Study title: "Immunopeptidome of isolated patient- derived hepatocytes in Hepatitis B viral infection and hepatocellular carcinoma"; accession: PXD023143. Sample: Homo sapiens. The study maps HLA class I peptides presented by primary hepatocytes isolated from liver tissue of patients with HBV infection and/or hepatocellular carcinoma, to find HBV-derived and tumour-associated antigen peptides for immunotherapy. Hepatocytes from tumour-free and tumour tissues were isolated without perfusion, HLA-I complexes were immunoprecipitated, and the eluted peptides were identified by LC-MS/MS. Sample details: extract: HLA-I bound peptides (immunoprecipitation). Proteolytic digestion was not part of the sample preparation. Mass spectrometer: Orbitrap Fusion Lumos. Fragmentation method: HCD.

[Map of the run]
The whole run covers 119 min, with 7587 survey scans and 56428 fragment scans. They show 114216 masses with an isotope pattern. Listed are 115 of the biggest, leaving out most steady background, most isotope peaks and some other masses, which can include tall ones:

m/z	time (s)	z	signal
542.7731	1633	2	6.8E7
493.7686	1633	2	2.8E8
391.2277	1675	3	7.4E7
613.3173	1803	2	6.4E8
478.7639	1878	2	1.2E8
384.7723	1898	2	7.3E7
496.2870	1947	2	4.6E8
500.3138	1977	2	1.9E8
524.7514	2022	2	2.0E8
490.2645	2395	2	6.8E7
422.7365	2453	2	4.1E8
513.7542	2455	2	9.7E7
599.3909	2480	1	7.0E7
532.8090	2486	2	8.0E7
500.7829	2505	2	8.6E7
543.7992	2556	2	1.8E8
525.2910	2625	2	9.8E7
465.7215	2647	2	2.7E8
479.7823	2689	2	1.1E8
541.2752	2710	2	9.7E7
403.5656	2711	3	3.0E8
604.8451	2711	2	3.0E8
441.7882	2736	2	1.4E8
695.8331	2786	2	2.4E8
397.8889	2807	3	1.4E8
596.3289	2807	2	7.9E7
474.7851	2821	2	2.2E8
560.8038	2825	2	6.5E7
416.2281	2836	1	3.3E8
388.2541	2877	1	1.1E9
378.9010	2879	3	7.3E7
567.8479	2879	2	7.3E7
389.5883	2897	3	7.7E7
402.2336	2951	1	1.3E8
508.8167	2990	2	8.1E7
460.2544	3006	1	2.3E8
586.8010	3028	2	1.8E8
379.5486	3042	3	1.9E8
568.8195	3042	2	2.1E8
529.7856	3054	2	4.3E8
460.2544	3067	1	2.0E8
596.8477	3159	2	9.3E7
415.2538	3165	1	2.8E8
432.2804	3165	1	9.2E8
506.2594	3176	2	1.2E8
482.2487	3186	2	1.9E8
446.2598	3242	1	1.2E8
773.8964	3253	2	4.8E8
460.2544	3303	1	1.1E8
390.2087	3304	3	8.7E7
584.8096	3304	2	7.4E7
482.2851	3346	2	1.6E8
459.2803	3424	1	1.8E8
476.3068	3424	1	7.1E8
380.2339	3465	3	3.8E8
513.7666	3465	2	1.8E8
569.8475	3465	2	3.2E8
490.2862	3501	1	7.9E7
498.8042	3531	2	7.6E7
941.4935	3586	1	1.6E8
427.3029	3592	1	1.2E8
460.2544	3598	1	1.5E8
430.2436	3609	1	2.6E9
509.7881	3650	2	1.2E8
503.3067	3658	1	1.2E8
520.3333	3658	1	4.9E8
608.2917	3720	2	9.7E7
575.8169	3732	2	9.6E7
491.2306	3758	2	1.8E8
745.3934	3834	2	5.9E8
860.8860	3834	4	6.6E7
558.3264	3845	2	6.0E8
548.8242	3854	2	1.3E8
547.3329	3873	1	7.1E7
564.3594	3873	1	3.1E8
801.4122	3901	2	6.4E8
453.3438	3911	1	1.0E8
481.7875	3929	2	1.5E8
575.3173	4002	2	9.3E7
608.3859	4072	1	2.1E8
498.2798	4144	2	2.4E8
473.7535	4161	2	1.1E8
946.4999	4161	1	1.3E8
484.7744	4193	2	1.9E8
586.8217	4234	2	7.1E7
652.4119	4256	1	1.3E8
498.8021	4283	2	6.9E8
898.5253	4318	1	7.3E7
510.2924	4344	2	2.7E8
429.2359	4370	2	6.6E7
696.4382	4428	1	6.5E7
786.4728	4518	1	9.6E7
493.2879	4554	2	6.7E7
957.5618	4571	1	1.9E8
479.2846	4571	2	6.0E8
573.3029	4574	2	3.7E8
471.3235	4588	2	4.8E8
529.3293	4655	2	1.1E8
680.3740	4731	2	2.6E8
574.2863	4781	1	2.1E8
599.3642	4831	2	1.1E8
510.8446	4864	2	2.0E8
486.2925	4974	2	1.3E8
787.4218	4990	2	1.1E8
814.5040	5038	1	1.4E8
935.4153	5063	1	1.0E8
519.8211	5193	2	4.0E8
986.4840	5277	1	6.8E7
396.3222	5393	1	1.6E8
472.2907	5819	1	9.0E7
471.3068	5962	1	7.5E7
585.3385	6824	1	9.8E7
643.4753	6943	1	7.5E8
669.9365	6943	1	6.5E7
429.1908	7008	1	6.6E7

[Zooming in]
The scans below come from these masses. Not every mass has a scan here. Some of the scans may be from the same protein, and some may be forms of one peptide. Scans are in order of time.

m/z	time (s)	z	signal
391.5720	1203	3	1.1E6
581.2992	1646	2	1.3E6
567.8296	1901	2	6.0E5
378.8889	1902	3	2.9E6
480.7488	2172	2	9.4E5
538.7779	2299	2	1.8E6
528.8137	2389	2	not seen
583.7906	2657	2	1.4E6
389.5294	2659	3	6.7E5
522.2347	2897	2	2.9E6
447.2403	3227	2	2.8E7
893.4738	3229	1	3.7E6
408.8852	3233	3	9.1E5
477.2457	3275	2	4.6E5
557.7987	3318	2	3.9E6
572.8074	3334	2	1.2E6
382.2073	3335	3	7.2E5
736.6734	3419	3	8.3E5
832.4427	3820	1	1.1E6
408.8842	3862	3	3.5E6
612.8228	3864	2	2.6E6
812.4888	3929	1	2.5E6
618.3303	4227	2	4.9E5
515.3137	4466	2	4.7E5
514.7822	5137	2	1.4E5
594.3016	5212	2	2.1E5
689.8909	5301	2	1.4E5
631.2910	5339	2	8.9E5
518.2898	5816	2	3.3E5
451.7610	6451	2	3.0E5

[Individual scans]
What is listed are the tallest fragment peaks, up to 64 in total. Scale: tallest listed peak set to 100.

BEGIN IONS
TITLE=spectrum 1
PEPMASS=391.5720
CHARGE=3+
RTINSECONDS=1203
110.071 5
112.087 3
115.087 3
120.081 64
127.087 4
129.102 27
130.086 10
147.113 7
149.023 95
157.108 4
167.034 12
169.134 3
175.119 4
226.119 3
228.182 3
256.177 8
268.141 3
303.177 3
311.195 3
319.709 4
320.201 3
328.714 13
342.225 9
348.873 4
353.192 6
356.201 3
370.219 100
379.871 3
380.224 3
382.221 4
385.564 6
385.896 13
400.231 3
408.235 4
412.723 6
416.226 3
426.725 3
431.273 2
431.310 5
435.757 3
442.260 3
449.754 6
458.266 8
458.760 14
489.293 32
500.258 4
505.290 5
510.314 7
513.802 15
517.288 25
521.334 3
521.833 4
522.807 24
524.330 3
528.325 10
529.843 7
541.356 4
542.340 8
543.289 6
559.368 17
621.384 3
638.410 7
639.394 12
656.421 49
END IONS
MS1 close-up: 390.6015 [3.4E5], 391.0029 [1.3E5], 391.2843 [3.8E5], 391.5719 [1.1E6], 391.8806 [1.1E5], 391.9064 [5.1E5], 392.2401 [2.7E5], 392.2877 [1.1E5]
Peptide call: RVNFPQRKK
How sure: 99%
Close rivals: n/a
Protein: Nuclear RNA export factor 1 (NXF1, Q9UBU9)
Peak annotations: 147.113 y1 | 431.310 y3 | 559.368 y4 | 656.421 y5 | 328.714 y5++ | 256.177 b2 | 370.219 b3 | 517.288 b4 | 449.754 b7++ | 513.802 b8++ | 129.102 y1-H2O | 130.086 y1-NH3 | 541.356 y4-H2O | 542.340 y4-NH3 | 639.394 y5-NH3 | 320.201 y5-NH3++ | 120.081 b2-NH3++ | 353.192 b3-NH3 | 500.258 b4-NH3 | 505.290 b8-NH3++ | 228.182 a2 | 342.225 a3 | 489.293 a4 | 385.564 precursor-H2O+++ | 385.896 precursor-NH3+++ | 226.119 int PQ | 382.221 int PQR | 510.314 int PQRK | 112.087 imm. R-NH3

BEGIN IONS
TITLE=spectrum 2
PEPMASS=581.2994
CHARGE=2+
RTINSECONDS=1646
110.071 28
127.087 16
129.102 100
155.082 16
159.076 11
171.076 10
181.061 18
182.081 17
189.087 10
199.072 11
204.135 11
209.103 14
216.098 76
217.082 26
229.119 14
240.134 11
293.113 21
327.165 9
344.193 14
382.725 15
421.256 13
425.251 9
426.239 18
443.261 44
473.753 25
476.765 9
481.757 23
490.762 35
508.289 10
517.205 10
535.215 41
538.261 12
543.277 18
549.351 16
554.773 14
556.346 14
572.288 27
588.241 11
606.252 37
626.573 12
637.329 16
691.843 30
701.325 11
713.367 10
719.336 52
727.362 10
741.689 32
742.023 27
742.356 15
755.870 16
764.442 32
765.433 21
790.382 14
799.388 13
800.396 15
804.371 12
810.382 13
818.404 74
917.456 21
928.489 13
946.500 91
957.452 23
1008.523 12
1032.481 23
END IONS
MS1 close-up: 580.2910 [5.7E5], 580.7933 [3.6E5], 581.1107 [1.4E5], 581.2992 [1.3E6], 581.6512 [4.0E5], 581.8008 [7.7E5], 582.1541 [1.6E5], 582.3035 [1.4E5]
Peptide call: SQKVIAHSEY
How sure: 99%
Close rivals: n/a
Protein: 5-formyltetrahydrofolate cyclo-ligase (MTHFS, P49914)
Peak annotations: 182.081 y1 | 535.215 y4 | 606.252 y5 | 719.336 y6 | 818.404 y7 | 946.500 y8 | 473.753 y8++ | 216.098 b2 | 344.193 b3 | 443.261 b4 | 556.346 b5 | 764.442 b7 | 382.725 b7++ | 426.239 b8++ | 490.762 b9++ | 293.113 y2-H2O | 517.205 y4-H2O | 588.241 y5-H2O | 701.325 y6-H2O | 800.396 y7-H2O | 928.489 y8-H2O | 199.072 b2-NH3 | 327.165 b3-NH3 | 425.251 b4-H2O | 481.757 b9-H2O++ | 572.288 precursor-H2O++ | 189.087 int SE-CO | 209.103 int AH | 217.082 int SE | 421.256 int VIAH | 110.071 imm. H

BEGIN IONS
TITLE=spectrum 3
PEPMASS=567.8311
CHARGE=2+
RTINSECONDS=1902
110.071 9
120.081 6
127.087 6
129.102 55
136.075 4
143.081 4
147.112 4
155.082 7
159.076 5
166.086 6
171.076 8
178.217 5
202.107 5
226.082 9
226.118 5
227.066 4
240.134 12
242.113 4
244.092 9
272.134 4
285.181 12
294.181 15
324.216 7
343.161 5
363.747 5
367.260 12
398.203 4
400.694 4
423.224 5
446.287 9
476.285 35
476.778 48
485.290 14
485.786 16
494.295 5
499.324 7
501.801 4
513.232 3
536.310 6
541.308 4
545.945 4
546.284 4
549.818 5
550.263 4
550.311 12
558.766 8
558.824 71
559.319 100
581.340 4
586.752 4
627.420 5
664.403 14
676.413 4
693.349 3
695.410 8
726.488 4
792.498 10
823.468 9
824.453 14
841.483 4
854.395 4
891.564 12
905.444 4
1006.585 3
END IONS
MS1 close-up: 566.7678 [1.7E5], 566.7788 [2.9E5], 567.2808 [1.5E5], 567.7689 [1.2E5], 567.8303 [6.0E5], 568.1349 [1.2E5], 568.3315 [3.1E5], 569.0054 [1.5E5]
Peptide call: QDVKKIEKF
How sure: 99%
Close rivals: n/a
Protein: Signal recognition particle 9 kDa protein (SRP9, P49458)
Peak annotations: 166.086 y1 | 294.181 y2 | 423.224 y3 | 536.310 y4 | 664.403 y5 | 792.498 y6 | 891.564 y7 | 446.287 y7++ | 1006.585 y8 | 244.092 b2 | 343.161 b3 | 841.483 b7 | 485.290 b8++ | 226.082 b2-H2O | 227.066 b2-NH3 | 581.340 b5-H2O | 695.410 b6-NH3 | 823.468 b7-H2O | 824.453 b7-NH3 | 476.285 b8-H2O++ | 476.778 b8-NH3++ | 558.824 precursor-H2O++ | 559.319 precursor-NH3++ | 499.324 int KKIE | 120.081 imm. F

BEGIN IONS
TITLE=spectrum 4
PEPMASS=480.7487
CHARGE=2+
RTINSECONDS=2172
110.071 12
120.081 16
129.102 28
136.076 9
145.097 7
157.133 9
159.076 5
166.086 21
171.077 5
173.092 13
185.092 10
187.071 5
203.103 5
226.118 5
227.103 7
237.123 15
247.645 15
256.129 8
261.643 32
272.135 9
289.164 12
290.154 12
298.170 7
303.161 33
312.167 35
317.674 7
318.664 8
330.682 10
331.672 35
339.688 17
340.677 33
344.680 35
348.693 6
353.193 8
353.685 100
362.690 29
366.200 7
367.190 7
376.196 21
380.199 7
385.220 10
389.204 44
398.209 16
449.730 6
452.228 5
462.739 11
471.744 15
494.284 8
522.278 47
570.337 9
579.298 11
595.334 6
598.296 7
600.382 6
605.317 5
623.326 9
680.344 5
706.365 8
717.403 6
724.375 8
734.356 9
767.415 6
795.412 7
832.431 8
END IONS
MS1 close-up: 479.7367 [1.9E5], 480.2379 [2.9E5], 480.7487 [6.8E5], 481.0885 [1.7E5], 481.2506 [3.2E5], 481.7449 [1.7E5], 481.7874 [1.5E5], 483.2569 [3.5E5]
Peptide call: RDLHTTAF
How sure: 90%
Close rivals: n/a
Protein: General transcription factor 3C polypeptide 1 (GTF3C1, Q12789)
Peak annotations: 166.086 y1 | 237.123 y2 | 272.135 b2 | 385.220 b3 | 522.278 b4 | 261.643 b4++ | 623.326 b5 | 312.167 b5++ | 724.375 b6 | 362.690 b6++ | 795.412 b7 | 398.209 b7++ | 605.317 b5-H2O | 303.161 b5-H2O++ | 706.365 b6-H2O | 353.685 b6-H2O++ | 389.204 b7-H2O++ | 494.284 a4 | 595.334 a5 | 767.415 a7 | 471.744 precursor-H2O++ | 145.097 int TA-CO | 173.092 int TA | 185.092 int TT-H2O | 203.103 int TT | 110.071 imm. H | 120.081 imm. F

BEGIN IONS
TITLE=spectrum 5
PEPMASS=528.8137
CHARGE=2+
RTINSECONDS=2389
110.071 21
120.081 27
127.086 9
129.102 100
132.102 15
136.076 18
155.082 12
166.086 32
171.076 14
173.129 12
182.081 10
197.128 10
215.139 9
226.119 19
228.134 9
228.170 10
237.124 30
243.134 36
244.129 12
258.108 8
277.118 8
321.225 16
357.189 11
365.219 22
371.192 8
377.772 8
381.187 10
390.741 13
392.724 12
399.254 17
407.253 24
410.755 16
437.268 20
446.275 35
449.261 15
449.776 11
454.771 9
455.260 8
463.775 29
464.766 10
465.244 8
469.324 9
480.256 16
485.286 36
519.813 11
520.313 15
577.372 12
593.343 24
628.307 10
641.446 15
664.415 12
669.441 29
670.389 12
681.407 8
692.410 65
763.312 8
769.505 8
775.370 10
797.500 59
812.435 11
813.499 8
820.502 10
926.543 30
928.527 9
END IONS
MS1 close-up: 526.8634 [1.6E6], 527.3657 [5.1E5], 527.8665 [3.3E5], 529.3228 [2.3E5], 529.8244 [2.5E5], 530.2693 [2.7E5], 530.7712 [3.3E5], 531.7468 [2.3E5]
Peptide call: KDHVLVKAF
How sure: 99%
Close rivals: n/a
Protein: General transcription factor 3C polypeptide 1 (GTF3C1, Q12789)
Peak annotations: 166.086 y1 | 237.124 y2 | 365.219 y3 | 577.372 y5 | 813.499 y7 | 407.253 y7++ | 928.527 y8 | 464.766 y8++ | 244.129 b2 | 381.187 b3 | 480.256 b4 | 593.343 b5 | 692.410 b6 | 820.502 b7 | 410.755 b7++ | 446.275 b8++ | 226.119 b2-H2O | 437.268 b8-H2O++ | 664.415 a6 | 519.813 precursor-H2O++ | 465.244 int DHVL | 110.071 imm. H | 120.081 imm. F

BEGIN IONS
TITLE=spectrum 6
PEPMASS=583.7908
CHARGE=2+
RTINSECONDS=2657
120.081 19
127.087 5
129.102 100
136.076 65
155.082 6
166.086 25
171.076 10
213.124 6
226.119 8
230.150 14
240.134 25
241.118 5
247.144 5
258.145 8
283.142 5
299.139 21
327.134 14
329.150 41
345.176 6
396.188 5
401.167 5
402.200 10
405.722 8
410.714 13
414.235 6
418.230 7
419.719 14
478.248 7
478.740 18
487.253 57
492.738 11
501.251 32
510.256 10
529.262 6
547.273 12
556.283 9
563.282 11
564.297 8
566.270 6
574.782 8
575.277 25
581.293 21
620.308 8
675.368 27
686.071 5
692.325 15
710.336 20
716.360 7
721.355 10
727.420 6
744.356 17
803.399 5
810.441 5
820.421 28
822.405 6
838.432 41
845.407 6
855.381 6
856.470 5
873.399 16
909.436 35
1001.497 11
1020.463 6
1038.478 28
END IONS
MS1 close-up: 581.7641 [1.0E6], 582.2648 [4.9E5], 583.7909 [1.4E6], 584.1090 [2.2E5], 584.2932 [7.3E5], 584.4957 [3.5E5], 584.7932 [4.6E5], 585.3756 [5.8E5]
Peptide call: KESTTKYYF
How sure: 99%
Close rivals: n/a
Protein: Up-regulator of cell proliferation (URGCP, Q8TCY9)
Peak annotations: 166.086 y1 | 329.150 y2 | 620.308 y4 | 721.355 y5 | 822.405 y6 | 909.436 y7 | 1038.478 y8 | 258.145 b2 | 345.176 b3 | 547.273 b5 | 675.368 b6 | 838.432 b7 | 419.719 b7++ | 1001.497 b8 | 501.251 b8++ | 1020.463 y8-H2O | 240.134 b2-H2O | 241.118 b2-NH3 | 529.262 b5-H2O | 820.421 b7-H2O | 410.714 b7-H2O++ | 492.738 b8-NH3++ | 230.150 a2 | 810.441 a7 | 574.782 precursor-H2O++ | 575.277 precursor-NH3++ | 299.139 int YY-CO | 327.134 int YY | 418.230 int STTK | 120.081 imm. F | 136.076 imm. Y

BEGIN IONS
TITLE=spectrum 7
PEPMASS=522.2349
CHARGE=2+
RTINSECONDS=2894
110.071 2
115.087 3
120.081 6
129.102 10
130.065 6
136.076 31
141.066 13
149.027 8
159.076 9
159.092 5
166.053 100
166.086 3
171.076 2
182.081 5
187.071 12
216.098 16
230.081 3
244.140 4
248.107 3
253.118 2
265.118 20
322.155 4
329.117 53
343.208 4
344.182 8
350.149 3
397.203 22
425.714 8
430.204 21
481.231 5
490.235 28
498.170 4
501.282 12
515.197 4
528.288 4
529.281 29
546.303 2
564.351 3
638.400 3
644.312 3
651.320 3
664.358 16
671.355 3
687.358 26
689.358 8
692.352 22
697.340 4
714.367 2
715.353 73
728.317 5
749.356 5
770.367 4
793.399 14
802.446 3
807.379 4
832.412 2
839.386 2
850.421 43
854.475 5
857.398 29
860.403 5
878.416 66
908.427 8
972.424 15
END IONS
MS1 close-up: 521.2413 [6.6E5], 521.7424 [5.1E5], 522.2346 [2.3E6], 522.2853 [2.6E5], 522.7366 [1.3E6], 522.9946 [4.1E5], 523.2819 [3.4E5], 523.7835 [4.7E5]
Peptide call: ADSRVWYM(+15.99)
How sure: 99%
Close rivals: n/a
Protein: Noelin-2 (OLFM2, O95897)
Peak annotations: 166.053 y1 | 329.117 y2 | 515.197 y3 | 770.367 y5 | 857.398 y6 | 972.424 y7 | 187.071 b2 | 430.204 b4 | 715.353 b6 | 878.416 b7 | 265.118 y2-CH4SO | 793.399 y6-CH4SO | 839.386 y6-H2O | 908.427 y7-CH4SO | 697.340 b6-H2O | 860.403 b7-H2O | 159.076 a2 | 687.358 a6 | 850.421 a7 | 490.235 precursor-CH4SO++ | 244.140 int SR | 322.155 int WY-CO | 343.208 int SRV | 350.149 int WY | 136.076 imm. Y | 159.092 imm. W

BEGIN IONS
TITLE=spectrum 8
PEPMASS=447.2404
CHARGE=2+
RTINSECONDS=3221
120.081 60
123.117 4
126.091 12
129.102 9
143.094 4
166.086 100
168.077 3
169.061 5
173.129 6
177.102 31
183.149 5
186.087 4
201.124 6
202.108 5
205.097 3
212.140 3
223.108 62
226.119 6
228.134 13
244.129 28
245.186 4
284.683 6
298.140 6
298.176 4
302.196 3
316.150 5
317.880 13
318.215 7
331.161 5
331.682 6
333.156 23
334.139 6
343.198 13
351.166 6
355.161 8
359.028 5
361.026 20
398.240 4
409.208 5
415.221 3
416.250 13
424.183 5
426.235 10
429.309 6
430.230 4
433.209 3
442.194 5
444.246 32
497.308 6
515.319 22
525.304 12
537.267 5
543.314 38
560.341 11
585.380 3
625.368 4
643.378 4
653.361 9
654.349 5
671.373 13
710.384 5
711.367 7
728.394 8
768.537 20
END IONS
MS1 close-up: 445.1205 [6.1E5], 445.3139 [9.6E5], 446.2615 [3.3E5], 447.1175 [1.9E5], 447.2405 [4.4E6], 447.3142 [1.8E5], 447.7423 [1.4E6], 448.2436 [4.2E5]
Peptide call: KDSIVQGF
How sure: 99%
Close rivals: n/a
Protein: 116 kDa U5 small nuclear ribonucleoprotein component (EFTUD2, Q15029)
Peak annotations: 166.086 y1 | 223.108 y2 | 351.166 y3 | 244.129 b2 | 331.161 b3 | 444.246 b4 | 543.314 b5 | 671.373 b6 | 728.394 b7 | 205.097 y2-H2O | 333.156 y3-H2O | 334.139 y3-NH3 | 433.209 y4-NH3 | 226.119 b2-H2O | 426.235 b4-H2O | 525.304 b5-H2O | 653.361 b6-H2O | 654.349 b6-NH3 | 710.384 b7-H2O | 711.367 b7-NH3 | 416.250 a4 | 515.319 a5 | 643.378 a6 | 173.129 int SI-CO | 186.087 int QG | 201.124 int SI | 228.134 int VQ | 298.140 int DSI-H2O | 316.150 int DSI | 398.240 int IVQG | 415.221 int DSIV | 120.081 imm. F

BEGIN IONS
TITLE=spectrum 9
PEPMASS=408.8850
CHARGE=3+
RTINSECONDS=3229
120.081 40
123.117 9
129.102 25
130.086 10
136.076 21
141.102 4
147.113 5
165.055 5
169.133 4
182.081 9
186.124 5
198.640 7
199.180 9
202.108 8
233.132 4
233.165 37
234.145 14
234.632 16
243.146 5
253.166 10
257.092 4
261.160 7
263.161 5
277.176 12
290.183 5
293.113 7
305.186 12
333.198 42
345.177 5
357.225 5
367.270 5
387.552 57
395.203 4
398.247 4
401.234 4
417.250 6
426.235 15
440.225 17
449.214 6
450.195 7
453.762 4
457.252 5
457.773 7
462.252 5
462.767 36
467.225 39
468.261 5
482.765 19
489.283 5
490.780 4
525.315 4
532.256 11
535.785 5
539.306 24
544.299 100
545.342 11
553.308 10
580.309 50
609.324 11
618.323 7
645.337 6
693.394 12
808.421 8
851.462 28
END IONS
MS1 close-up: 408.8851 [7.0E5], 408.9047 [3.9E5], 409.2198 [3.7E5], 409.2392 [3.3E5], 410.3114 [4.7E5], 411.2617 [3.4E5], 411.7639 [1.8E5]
Peptide call: M(+15.99)LRDIIREY
How sure: 99%
Close rivals: n/a
Protein: Melanoma-associated antigen D1 (MAGED1, Q9Y5V3)
Peak annotations: 182.081 y1 | 467.225 y3 | 580.309 y4 | 693.394 y5 | 808.421 y6 | 482.765 y7++ | 539.306 y8++ | 532.256 b4 | 645.337 b5 | 293.113 y2-H2O | 449.214 y3-H2O | 450.195 y3-NH3 | 233.132 a2 | 387.552 precursor-CH4SO+++ | 136.076 imm. Y

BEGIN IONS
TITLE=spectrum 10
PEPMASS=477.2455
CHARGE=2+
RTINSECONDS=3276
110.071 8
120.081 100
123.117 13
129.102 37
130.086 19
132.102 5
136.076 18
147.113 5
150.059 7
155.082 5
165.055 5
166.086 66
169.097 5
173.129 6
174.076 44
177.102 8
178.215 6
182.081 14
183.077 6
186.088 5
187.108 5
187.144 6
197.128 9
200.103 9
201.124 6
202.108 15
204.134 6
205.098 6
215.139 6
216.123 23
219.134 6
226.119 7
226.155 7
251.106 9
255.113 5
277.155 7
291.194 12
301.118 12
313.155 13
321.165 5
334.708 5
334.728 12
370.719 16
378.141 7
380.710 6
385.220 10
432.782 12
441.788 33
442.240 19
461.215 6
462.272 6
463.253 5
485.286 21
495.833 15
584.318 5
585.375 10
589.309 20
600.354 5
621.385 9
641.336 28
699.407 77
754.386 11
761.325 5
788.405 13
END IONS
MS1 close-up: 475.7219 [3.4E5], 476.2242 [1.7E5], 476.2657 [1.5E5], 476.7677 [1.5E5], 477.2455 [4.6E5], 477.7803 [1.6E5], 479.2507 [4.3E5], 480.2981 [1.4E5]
Peptide call: AQKGGAAGFF
How sure: 99%
Close rivals: n/a
Protein: Intermembrane lipid transfer protein VPS13A (VPS13A, Q96RL7)
Peak annotations: 166.086 y1 | 313.155 y2 | 754.386 y8 | 200.103 b2 | 385.220 b4 | 442.240 b5 | 584.318 b7 | 641.336 b8 | 788.405 b9 | 183.077 b2-NH3 | 186.088 int GGA | 120.081 imm. F

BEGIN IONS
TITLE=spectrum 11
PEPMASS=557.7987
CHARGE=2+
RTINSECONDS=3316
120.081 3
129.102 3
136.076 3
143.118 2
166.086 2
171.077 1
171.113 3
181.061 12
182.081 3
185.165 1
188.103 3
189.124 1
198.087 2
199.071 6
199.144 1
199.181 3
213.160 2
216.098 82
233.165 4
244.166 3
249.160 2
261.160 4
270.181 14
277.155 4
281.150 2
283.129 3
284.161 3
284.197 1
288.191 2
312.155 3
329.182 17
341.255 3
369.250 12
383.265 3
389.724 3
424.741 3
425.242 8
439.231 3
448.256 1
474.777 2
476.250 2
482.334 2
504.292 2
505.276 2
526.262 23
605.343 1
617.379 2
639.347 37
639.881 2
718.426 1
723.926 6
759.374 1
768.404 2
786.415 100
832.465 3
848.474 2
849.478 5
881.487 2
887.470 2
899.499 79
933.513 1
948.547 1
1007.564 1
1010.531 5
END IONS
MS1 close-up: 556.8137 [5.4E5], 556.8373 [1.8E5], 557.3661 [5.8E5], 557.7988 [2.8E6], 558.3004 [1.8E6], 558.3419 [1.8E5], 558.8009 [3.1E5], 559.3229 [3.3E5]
Peptide call: SQIFISRTY
How sure: 99%
Close rivals: n/a
Protein: Rab GDP dissociation inhibitor beta (GDI2, P50395)
Peak annotations: 182.081 y1 | 283.129 y2 | 439.231 y3 | 526.262 y4 | 639.347 y5 | 786.415 y6 | 899.499 y7 | 216.098 b2 | 329.182 b3 | 476.250 b4 | 832.465 b7 | 933.513 b8 | 768.404 y6-H2O | 881.487 y7-H2O | 1010.531 y8-NH3 | 505.276 y8-H2O++ | 198.087 b2-H2O | 199.071 b2-NH3 | 312.155 b3-NH3 | 188.103 a2 | 448.256 a4 | 233.165 int IF-CO | 261.160 int IF | 504.292 int FISR | 120.081 imm. F | 136.076 imm. Y

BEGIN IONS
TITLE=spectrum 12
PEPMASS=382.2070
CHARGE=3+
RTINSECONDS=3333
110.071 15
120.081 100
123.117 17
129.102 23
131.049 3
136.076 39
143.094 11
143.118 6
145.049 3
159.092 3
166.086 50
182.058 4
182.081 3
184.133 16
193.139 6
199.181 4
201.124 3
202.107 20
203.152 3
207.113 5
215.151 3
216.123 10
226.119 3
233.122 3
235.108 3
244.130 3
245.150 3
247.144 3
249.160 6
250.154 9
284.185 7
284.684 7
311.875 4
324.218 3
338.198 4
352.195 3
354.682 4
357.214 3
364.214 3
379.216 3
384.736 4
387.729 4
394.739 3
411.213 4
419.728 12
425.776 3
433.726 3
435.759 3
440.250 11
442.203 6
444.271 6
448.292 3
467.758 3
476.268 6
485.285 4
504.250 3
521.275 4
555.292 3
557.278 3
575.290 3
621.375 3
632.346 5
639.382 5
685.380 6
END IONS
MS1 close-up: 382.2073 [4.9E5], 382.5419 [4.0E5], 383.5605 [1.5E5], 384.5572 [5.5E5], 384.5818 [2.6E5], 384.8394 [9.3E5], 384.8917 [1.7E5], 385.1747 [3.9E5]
Peptide call: KDLM(+15.99)KAYLF
How sure: 99%
Close rivals: n/a
Protein: Thioredoxin domain-containing protein 16 (TXNDC16, Q9P2K2)
Peak annotations: 166.086 y1 | 244.130 b2 | 357.214 b3 | 504.250 b4 | 632.346 b5 | 352.195 b6++ | 433.726 b7++ | 226.119 b2-H2O | 440.250 b4-CH4SO | 639.382 b6-CH4SO | 207.113 int AY-CO | 235.108 int AY | 120.081 imm. F | 136.076 imm. Y

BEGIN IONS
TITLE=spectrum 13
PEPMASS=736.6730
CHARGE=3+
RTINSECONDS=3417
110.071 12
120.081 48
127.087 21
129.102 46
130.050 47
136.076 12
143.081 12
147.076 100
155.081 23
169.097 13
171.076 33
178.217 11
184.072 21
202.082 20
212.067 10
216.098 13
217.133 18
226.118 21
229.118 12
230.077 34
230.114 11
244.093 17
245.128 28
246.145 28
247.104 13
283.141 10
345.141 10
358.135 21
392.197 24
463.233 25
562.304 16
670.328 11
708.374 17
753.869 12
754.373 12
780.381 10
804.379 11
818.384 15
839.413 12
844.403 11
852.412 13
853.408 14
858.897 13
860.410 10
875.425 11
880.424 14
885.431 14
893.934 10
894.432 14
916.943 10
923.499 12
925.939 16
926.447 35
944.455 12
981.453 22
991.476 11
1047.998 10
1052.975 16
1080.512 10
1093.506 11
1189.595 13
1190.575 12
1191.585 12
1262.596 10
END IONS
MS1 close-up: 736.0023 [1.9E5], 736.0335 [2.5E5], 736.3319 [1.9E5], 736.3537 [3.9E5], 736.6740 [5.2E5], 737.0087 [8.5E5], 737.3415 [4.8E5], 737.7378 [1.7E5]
Peptide call: no confident match

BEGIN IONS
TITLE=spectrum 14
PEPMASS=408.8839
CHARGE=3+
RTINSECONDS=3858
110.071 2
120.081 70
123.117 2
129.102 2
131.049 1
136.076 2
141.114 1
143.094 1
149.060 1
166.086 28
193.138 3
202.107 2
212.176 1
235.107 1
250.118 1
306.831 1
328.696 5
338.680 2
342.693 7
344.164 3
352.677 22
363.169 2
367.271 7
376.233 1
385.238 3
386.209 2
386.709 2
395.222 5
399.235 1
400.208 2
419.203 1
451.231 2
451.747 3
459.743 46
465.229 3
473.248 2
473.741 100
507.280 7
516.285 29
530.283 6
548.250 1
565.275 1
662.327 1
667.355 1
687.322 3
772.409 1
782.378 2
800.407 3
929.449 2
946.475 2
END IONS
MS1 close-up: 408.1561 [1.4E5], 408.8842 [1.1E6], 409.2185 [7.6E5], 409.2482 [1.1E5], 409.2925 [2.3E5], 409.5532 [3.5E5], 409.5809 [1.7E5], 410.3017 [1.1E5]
Peptide call: FDRERIELF
How sure: 99%
Close rivals: n/a
Protein: COMM domain-containing protein 3 (COMMD3, Q9UBI1)
Peak annotations: 166.086 y1 | 419.203 b3 | 548.250 b4 | 352.677 b5++ | 946.475 b7 | 473.741 b7++ | 530.283 b8++ | 687.322 b5-NH3 | 344.164 b5-NH3++ | 800.407 b6-NH3 | 929.449 b7-NH3 | 465.229 b7-NH3++ | 235.107 a2 | 399.235 int ERI | 120.081 imm. F

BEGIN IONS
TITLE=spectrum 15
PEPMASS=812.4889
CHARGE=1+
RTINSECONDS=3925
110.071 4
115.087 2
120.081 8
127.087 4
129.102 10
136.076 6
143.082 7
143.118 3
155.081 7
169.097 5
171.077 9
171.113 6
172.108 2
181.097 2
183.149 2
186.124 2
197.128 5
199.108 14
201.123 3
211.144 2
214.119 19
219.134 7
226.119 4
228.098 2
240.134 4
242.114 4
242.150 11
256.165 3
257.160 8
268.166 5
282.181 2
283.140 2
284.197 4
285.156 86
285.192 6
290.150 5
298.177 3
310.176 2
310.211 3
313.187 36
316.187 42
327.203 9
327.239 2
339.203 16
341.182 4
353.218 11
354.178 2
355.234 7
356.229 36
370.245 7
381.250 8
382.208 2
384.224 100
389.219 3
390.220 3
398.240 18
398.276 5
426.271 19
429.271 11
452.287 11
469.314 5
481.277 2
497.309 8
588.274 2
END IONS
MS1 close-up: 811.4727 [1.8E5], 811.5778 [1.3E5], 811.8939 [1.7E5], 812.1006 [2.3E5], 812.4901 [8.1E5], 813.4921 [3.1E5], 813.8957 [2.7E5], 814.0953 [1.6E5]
Peptide call: AAAAVIPTV
How sure: 90%
Close rivals: n/a
Protein: RNA-binding protein 47 (RBM47, A0AV96)
Peak annotations: 219.134 y2 | 316.187 y3 | 429.271 y4 | 143.082 b2 | 214.119 b3 | 285.156 b4 | 384.224 b5 | 497.309 b6 | 201.123 y2-H2O | 298.177 y3-H2O | 115.087 a2 | 186.124 a3 | 257.160 a4 | 356.229 a5 | 469.314 a6 | 143.118 int AV-CO | 171.113 int AV | 181.097 int PT-H2O | 183.149 int IP-CO | 199.108 int PT | 211.144 int IP | 242.150 int AAV | 284.197 int AVI | 310.211 int VIP | 313.187 int AAAV | 355.234 int AAVI | 381.250 int AVIP

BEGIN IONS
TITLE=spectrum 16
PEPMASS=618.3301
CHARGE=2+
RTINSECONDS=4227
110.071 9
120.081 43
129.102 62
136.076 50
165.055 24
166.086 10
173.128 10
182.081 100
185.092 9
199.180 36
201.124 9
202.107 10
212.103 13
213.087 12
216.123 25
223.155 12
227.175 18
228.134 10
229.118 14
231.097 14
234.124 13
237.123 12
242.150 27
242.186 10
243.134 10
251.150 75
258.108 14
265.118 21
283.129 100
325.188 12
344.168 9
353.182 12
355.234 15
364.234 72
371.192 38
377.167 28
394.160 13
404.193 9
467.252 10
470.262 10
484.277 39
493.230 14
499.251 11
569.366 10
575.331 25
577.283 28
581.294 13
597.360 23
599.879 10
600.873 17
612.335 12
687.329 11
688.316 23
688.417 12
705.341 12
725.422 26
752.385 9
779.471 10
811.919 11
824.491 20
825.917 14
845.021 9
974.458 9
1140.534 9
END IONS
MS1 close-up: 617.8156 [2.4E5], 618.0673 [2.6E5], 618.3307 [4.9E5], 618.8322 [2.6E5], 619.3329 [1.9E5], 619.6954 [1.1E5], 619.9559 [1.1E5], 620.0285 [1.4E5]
Peptide call: ILQELQVETY
How sure: 99%
Close rivals: n/a
Protein: 26S proteasome non-ATPase regulatory subunit 12 (PSMD12, O00232)
Peak annotations: 182.081 y1 | 283.129 y2 | 752.385 y6 | 227.175 b2 | 355.234 b3 | 484.277 b4 | 597.360 b5 | 725.422 b6 | 824.491 b7 | 265.118 y2-H2O | 394.160 y3-H2O | 493.230 y4-H2O | 467.252 b4-NH3 | 199.180 a2 | 569.366 a5 | 353.182 int LQE-H2O | 371.192 int LQE | 470.262 int ELQV | 499.251 int QELQ | 136.076 imm. Y

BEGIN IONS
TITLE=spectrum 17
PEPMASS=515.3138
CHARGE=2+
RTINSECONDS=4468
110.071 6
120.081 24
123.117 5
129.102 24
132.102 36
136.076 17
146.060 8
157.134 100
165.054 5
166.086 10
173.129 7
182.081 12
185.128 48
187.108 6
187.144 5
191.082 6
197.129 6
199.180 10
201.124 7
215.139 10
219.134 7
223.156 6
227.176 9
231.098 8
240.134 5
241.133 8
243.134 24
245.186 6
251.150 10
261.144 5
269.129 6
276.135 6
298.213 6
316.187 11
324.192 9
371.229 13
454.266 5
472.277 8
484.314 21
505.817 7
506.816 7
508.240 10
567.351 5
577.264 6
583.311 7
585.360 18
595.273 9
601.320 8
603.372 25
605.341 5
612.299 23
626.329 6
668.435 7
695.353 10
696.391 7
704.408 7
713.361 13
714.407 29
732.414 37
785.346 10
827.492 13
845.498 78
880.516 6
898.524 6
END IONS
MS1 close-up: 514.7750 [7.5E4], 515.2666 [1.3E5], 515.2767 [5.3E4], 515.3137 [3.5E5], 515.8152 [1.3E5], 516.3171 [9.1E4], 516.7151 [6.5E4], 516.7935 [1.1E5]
Peptide call: ALLEKLTEL
How sure: 99%
Close rivals: n/a
Protein: DnaJ homolog subfamily C member 13 (DNAJC13, O75165)
Peak annotations: 132.102 y1 | 261.144 y2 | 603.372 y5 | 732.414 y6 | 845.498 y7 | 185.128 b2 | 298.213 b3 | 668.435 b6 | 898.524 b8 | 243.134 y2-H2O | 585.360 y5-H2O | 714.407 y6-H2O | 827.492 y7-H2O | 880.516 b8-H2O | 157.134 a2 | 187.144 int LT-CO | 197.129 int LT-H2O | 199.180 int LL-CO | 215.139 int LT | 227.176 int LL | 231.098 int TE | 371.229 int LEK | 472.277 int EKLT | 484.314 int LLEK

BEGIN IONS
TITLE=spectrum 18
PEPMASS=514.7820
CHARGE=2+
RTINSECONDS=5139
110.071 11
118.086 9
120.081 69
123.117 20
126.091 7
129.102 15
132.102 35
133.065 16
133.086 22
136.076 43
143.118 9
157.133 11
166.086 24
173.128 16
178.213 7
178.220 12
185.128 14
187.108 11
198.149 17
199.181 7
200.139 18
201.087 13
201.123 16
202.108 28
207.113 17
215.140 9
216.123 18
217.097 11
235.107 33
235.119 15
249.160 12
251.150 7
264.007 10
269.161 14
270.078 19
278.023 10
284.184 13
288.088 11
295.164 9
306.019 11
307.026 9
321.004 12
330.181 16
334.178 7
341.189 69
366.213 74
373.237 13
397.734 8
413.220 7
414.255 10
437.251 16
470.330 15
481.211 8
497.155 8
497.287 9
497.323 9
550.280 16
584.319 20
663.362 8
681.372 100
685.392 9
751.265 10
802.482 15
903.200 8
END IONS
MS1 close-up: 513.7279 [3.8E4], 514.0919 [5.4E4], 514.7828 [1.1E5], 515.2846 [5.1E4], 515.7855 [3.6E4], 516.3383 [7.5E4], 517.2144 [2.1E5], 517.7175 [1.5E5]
Peptide call: FSIPFAPHI
How sure: 99%
Close rivals: n/a
Protein: Serine/threonine-protein kinase Kist (UHMK1, Q8TAS1)
Peak annotations: 132.102 y1 | 269.161 y2 | 366.213 y3 | 437.251 y4 | 584.319 y5 | 681.372 y6 | 341.189 y6++ | 397.734 y7++ | 235.107 b2 | 251.150 y2-H2O | 217.097 b2-H2O | 330.181 b3-H2O | 207.113 a2 | 173.128 int SI-CO | 201.123 int SI | 235.119 int PH | 413.220 int PFAP | 550.280 int PFAPH | 110.071 imm. H | 120.081 imm. F

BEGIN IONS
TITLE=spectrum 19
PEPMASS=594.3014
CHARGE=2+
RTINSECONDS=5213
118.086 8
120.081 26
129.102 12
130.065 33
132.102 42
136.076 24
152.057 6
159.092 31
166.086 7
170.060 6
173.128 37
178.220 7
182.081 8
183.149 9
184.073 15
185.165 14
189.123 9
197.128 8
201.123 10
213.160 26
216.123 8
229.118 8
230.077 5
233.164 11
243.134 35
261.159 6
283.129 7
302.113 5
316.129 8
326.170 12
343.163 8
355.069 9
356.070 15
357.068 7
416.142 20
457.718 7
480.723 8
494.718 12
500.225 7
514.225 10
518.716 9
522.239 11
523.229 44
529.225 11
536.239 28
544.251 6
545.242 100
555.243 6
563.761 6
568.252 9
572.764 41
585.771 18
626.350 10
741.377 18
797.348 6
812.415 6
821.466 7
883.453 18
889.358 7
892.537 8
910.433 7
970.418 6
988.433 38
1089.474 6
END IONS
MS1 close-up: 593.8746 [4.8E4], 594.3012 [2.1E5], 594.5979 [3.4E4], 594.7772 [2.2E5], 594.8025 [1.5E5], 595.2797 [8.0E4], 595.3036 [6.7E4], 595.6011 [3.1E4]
Peptide call: VLINDADWEL
How sure: 85%
Close rivals: n/a
Protein: Ubiquitin-related modifier 1 (URM1, Q9BTM9)
Peak annotations: 132.102 y1 | 213.160 b2 | 626.350 b6 | 741.377 b7 | 243.134 y2-H2O | 544.251 y4-H2O | 910.433 b8-NH3 | 185.165 a2 | 159.092 imm. W

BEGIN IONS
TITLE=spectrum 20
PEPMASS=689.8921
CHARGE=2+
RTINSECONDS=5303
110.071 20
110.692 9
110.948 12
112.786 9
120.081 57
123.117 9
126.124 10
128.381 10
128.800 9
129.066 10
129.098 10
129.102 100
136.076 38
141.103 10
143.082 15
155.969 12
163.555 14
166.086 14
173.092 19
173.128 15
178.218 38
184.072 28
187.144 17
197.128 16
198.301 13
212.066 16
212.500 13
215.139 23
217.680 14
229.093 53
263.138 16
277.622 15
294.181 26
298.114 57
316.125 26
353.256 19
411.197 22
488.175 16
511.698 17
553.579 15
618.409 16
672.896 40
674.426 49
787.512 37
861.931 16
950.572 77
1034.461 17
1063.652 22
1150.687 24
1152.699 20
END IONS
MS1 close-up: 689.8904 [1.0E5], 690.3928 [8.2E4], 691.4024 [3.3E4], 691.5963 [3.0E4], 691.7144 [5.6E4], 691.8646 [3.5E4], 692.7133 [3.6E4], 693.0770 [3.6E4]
Peptide call: NNSLYLGPILKF
How sure: 99%
Close rivals: n/a
Protein: Short-chain specific acyl-CoA dehydrogenase, mitochondrial (ACADS, P16219)
Peak annotations: 166.086 y1 | 294.181 y2 | 674.426 y6 | 787.512 y7 | 950.572 y8 | 1063.652 y9 | 1150.687 y10 | 229.093 b2 | 316.125 b3 | 212.066 b2-NH3 | 298.114 b3-H2O | 411.197 b4-H2O | 120.081 imm. F | 136.076 imm. Y

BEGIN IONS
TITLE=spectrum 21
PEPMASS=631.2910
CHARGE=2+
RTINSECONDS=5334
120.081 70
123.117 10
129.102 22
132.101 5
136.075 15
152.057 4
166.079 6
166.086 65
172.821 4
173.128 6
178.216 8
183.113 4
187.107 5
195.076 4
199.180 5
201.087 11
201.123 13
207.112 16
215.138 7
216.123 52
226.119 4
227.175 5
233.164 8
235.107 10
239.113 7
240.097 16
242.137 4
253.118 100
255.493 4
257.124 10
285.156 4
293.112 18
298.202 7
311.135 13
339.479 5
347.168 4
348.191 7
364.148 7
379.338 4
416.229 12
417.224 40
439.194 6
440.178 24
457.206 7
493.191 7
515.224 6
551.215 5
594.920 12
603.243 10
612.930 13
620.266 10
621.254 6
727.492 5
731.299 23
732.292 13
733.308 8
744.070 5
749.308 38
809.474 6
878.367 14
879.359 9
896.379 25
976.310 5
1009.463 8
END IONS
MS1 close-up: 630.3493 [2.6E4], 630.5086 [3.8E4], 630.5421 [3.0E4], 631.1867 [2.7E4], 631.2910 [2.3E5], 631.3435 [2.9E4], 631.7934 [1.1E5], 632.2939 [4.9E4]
Peptide call: QQAEYEFLSF
How sure: 99%
Close rivals: n/a
Protein: Oligoribonuclease, mitochondrial (REXO2, Q9Y3B8)
Peak annotations: 166.086 y1 | 253.118 y2 | 257.124 b2 | 457.206 b4 | 620.266 b5 | 749.308 b6 | 896.379 b7 | 1009.463 b8 | 235.107 y2-H2O | 348.191 y3-H2O | 239.113 b2-H2O | 240.097 b2-NH3 | 311.135 b3-NH3 | 439.194 b4-H2O | 440.178 b4-NH3 | 603.243 b5-NH3 | 731.299 b6-H2O | 878.367 b7-H2O | 879.359 b7-NH3 | 173.128 int LS-CO | 183.113 int LS-H2O | 201.087 int AE | 201.123 int LS | 293.112 int EY | 364.148 int AEY | 493.191 int AEYE | 120.081 imm. F | 136.075 imm. Y

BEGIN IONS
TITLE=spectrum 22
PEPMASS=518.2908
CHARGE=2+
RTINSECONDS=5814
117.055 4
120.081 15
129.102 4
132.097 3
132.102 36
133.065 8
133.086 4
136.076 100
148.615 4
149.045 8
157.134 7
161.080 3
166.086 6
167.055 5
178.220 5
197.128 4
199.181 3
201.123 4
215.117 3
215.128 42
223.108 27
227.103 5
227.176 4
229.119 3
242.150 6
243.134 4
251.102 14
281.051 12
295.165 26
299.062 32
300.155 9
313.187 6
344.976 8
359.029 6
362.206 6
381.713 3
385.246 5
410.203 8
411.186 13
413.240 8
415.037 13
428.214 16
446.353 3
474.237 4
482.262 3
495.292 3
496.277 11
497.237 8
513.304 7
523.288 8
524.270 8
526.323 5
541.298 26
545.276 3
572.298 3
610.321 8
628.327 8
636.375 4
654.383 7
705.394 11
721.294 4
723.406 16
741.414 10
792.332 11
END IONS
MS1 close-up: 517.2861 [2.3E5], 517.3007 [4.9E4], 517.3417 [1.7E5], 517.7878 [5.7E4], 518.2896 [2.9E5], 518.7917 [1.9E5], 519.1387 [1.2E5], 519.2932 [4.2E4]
Peptide call: QLADIISYL
How sure: 99%
Close rivals: n/a
Protein: Zinc finger and BTB domain-containing protein 37 (ZBTB37, Q5TC79)
Peak annotations: 132.102 y1 | 295.165 y2 | 242.150 b2 | 313.187 b3 | 428.214 b4 | 541.298 b5 | 654.383 b6 | 741.414 b7 | 410.203 b4-H2O | 411.186 b4-NH3 | 523.288 b5-H2O | 524.270 b5-NH3 | 636.375 b6-H2O | 513.304 a5 | 199.181 int II-CO | 201.123 int IS | 223.108 int SY-CO | 227.176 int II | 229.119 int DI | 251.102 int SY | 300.155 int LAD | 413.240 int LADI | 136.076 imm. Y

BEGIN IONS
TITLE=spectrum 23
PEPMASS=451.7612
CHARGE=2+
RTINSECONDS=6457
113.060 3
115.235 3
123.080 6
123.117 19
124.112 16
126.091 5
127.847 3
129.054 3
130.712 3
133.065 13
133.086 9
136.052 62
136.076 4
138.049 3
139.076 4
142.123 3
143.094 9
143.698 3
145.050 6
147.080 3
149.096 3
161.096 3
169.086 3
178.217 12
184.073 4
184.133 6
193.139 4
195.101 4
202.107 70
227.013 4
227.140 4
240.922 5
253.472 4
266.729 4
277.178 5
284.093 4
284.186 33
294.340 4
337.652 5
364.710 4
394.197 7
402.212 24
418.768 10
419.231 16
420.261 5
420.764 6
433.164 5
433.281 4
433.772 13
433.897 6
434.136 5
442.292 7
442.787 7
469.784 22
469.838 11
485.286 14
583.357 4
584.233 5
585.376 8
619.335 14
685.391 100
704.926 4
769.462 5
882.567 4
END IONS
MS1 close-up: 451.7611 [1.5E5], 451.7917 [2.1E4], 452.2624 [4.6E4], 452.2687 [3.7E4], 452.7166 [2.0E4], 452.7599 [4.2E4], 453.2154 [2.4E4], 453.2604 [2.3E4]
Peptide call: not identified

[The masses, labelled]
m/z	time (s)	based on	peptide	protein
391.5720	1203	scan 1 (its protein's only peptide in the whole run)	RVNFPQRKK	NXF1 (rests on one peptide)
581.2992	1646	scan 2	SQKVIAHSEY	MTHFS
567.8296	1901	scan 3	QDVKKIEKF	SRP9
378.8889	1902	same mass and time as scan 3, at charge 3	QDVKKIEKF	SRP9
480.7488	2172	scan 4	RDLHTTAF	GTF3C1
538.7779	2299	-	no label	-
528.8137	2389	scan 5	KDHVLVKAF	GTF3C1
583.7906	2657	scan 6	KESTTKYYF	URGCP
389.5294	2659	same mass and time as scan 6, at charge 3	KESTTKYYF	URGCP
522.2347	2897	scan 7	ADSRVWYM(+15.99)	OLFM2
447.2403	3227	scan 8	KDSIVQGF	EFTUD2
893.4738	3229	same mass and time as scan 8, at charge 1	KDSIVQGF	EFTUD2
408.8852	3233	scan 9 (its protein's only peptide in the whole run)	M(+15.99)LRDIIREY	MAGED1 (rests on one peptide)
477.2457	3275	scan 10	AQKGGAAGFF	VPS13A
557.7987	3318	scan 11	SQIFISRTY	GDI2
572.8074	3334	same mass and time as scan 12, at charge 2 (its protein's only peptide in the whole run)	KDLM(+15.99)KAYLF	TXNDC16 (rests on one peptide)
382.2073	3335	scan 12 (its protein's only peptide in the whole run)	KDLM(+15.99)KAYLF	TXNDC16 (rests on one peptide)
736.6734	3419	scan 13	no label	-
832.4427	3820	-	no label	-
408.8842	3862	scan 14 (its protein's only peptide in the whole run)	FDRERIELF	COMMD3 (rests on one peptide)
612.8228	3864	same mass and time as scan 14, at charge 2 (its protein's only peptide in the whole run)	FDRERIELF	COMMD3 (rests on one peptide)
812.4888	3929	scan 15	AAAAVIPTV	RBM47
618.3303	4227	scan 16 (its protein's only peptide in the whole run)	ILQELQVETY	PSMD12 (rests on one peptide)
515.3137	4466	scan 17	ALLEKLTEL	DNAJC13
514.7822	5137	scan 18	FSIPFAPHI	UHMK1
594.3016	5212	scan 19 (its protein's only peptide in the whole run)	VLINDADWEL	URM1 (rests on one peptide)
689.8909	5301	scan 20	NNSLYLGPILKF	ACADS
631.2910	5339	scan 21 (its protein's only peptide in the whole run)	QQAEYEFLSF	REXO2 (rests on one peptide)
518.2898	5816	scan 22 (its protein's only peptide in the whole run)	QLADIISYL	ZBTB37 (rests on one peptide)
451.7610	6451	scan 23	no label	-

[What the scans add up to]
- Scans 4 and 5: 2 peptides of General transcription factor 3C polypeptide 1 (GTF3C1, Q12789). These scans cover residues 195-202 and 1460-1468 of its 2109 residues.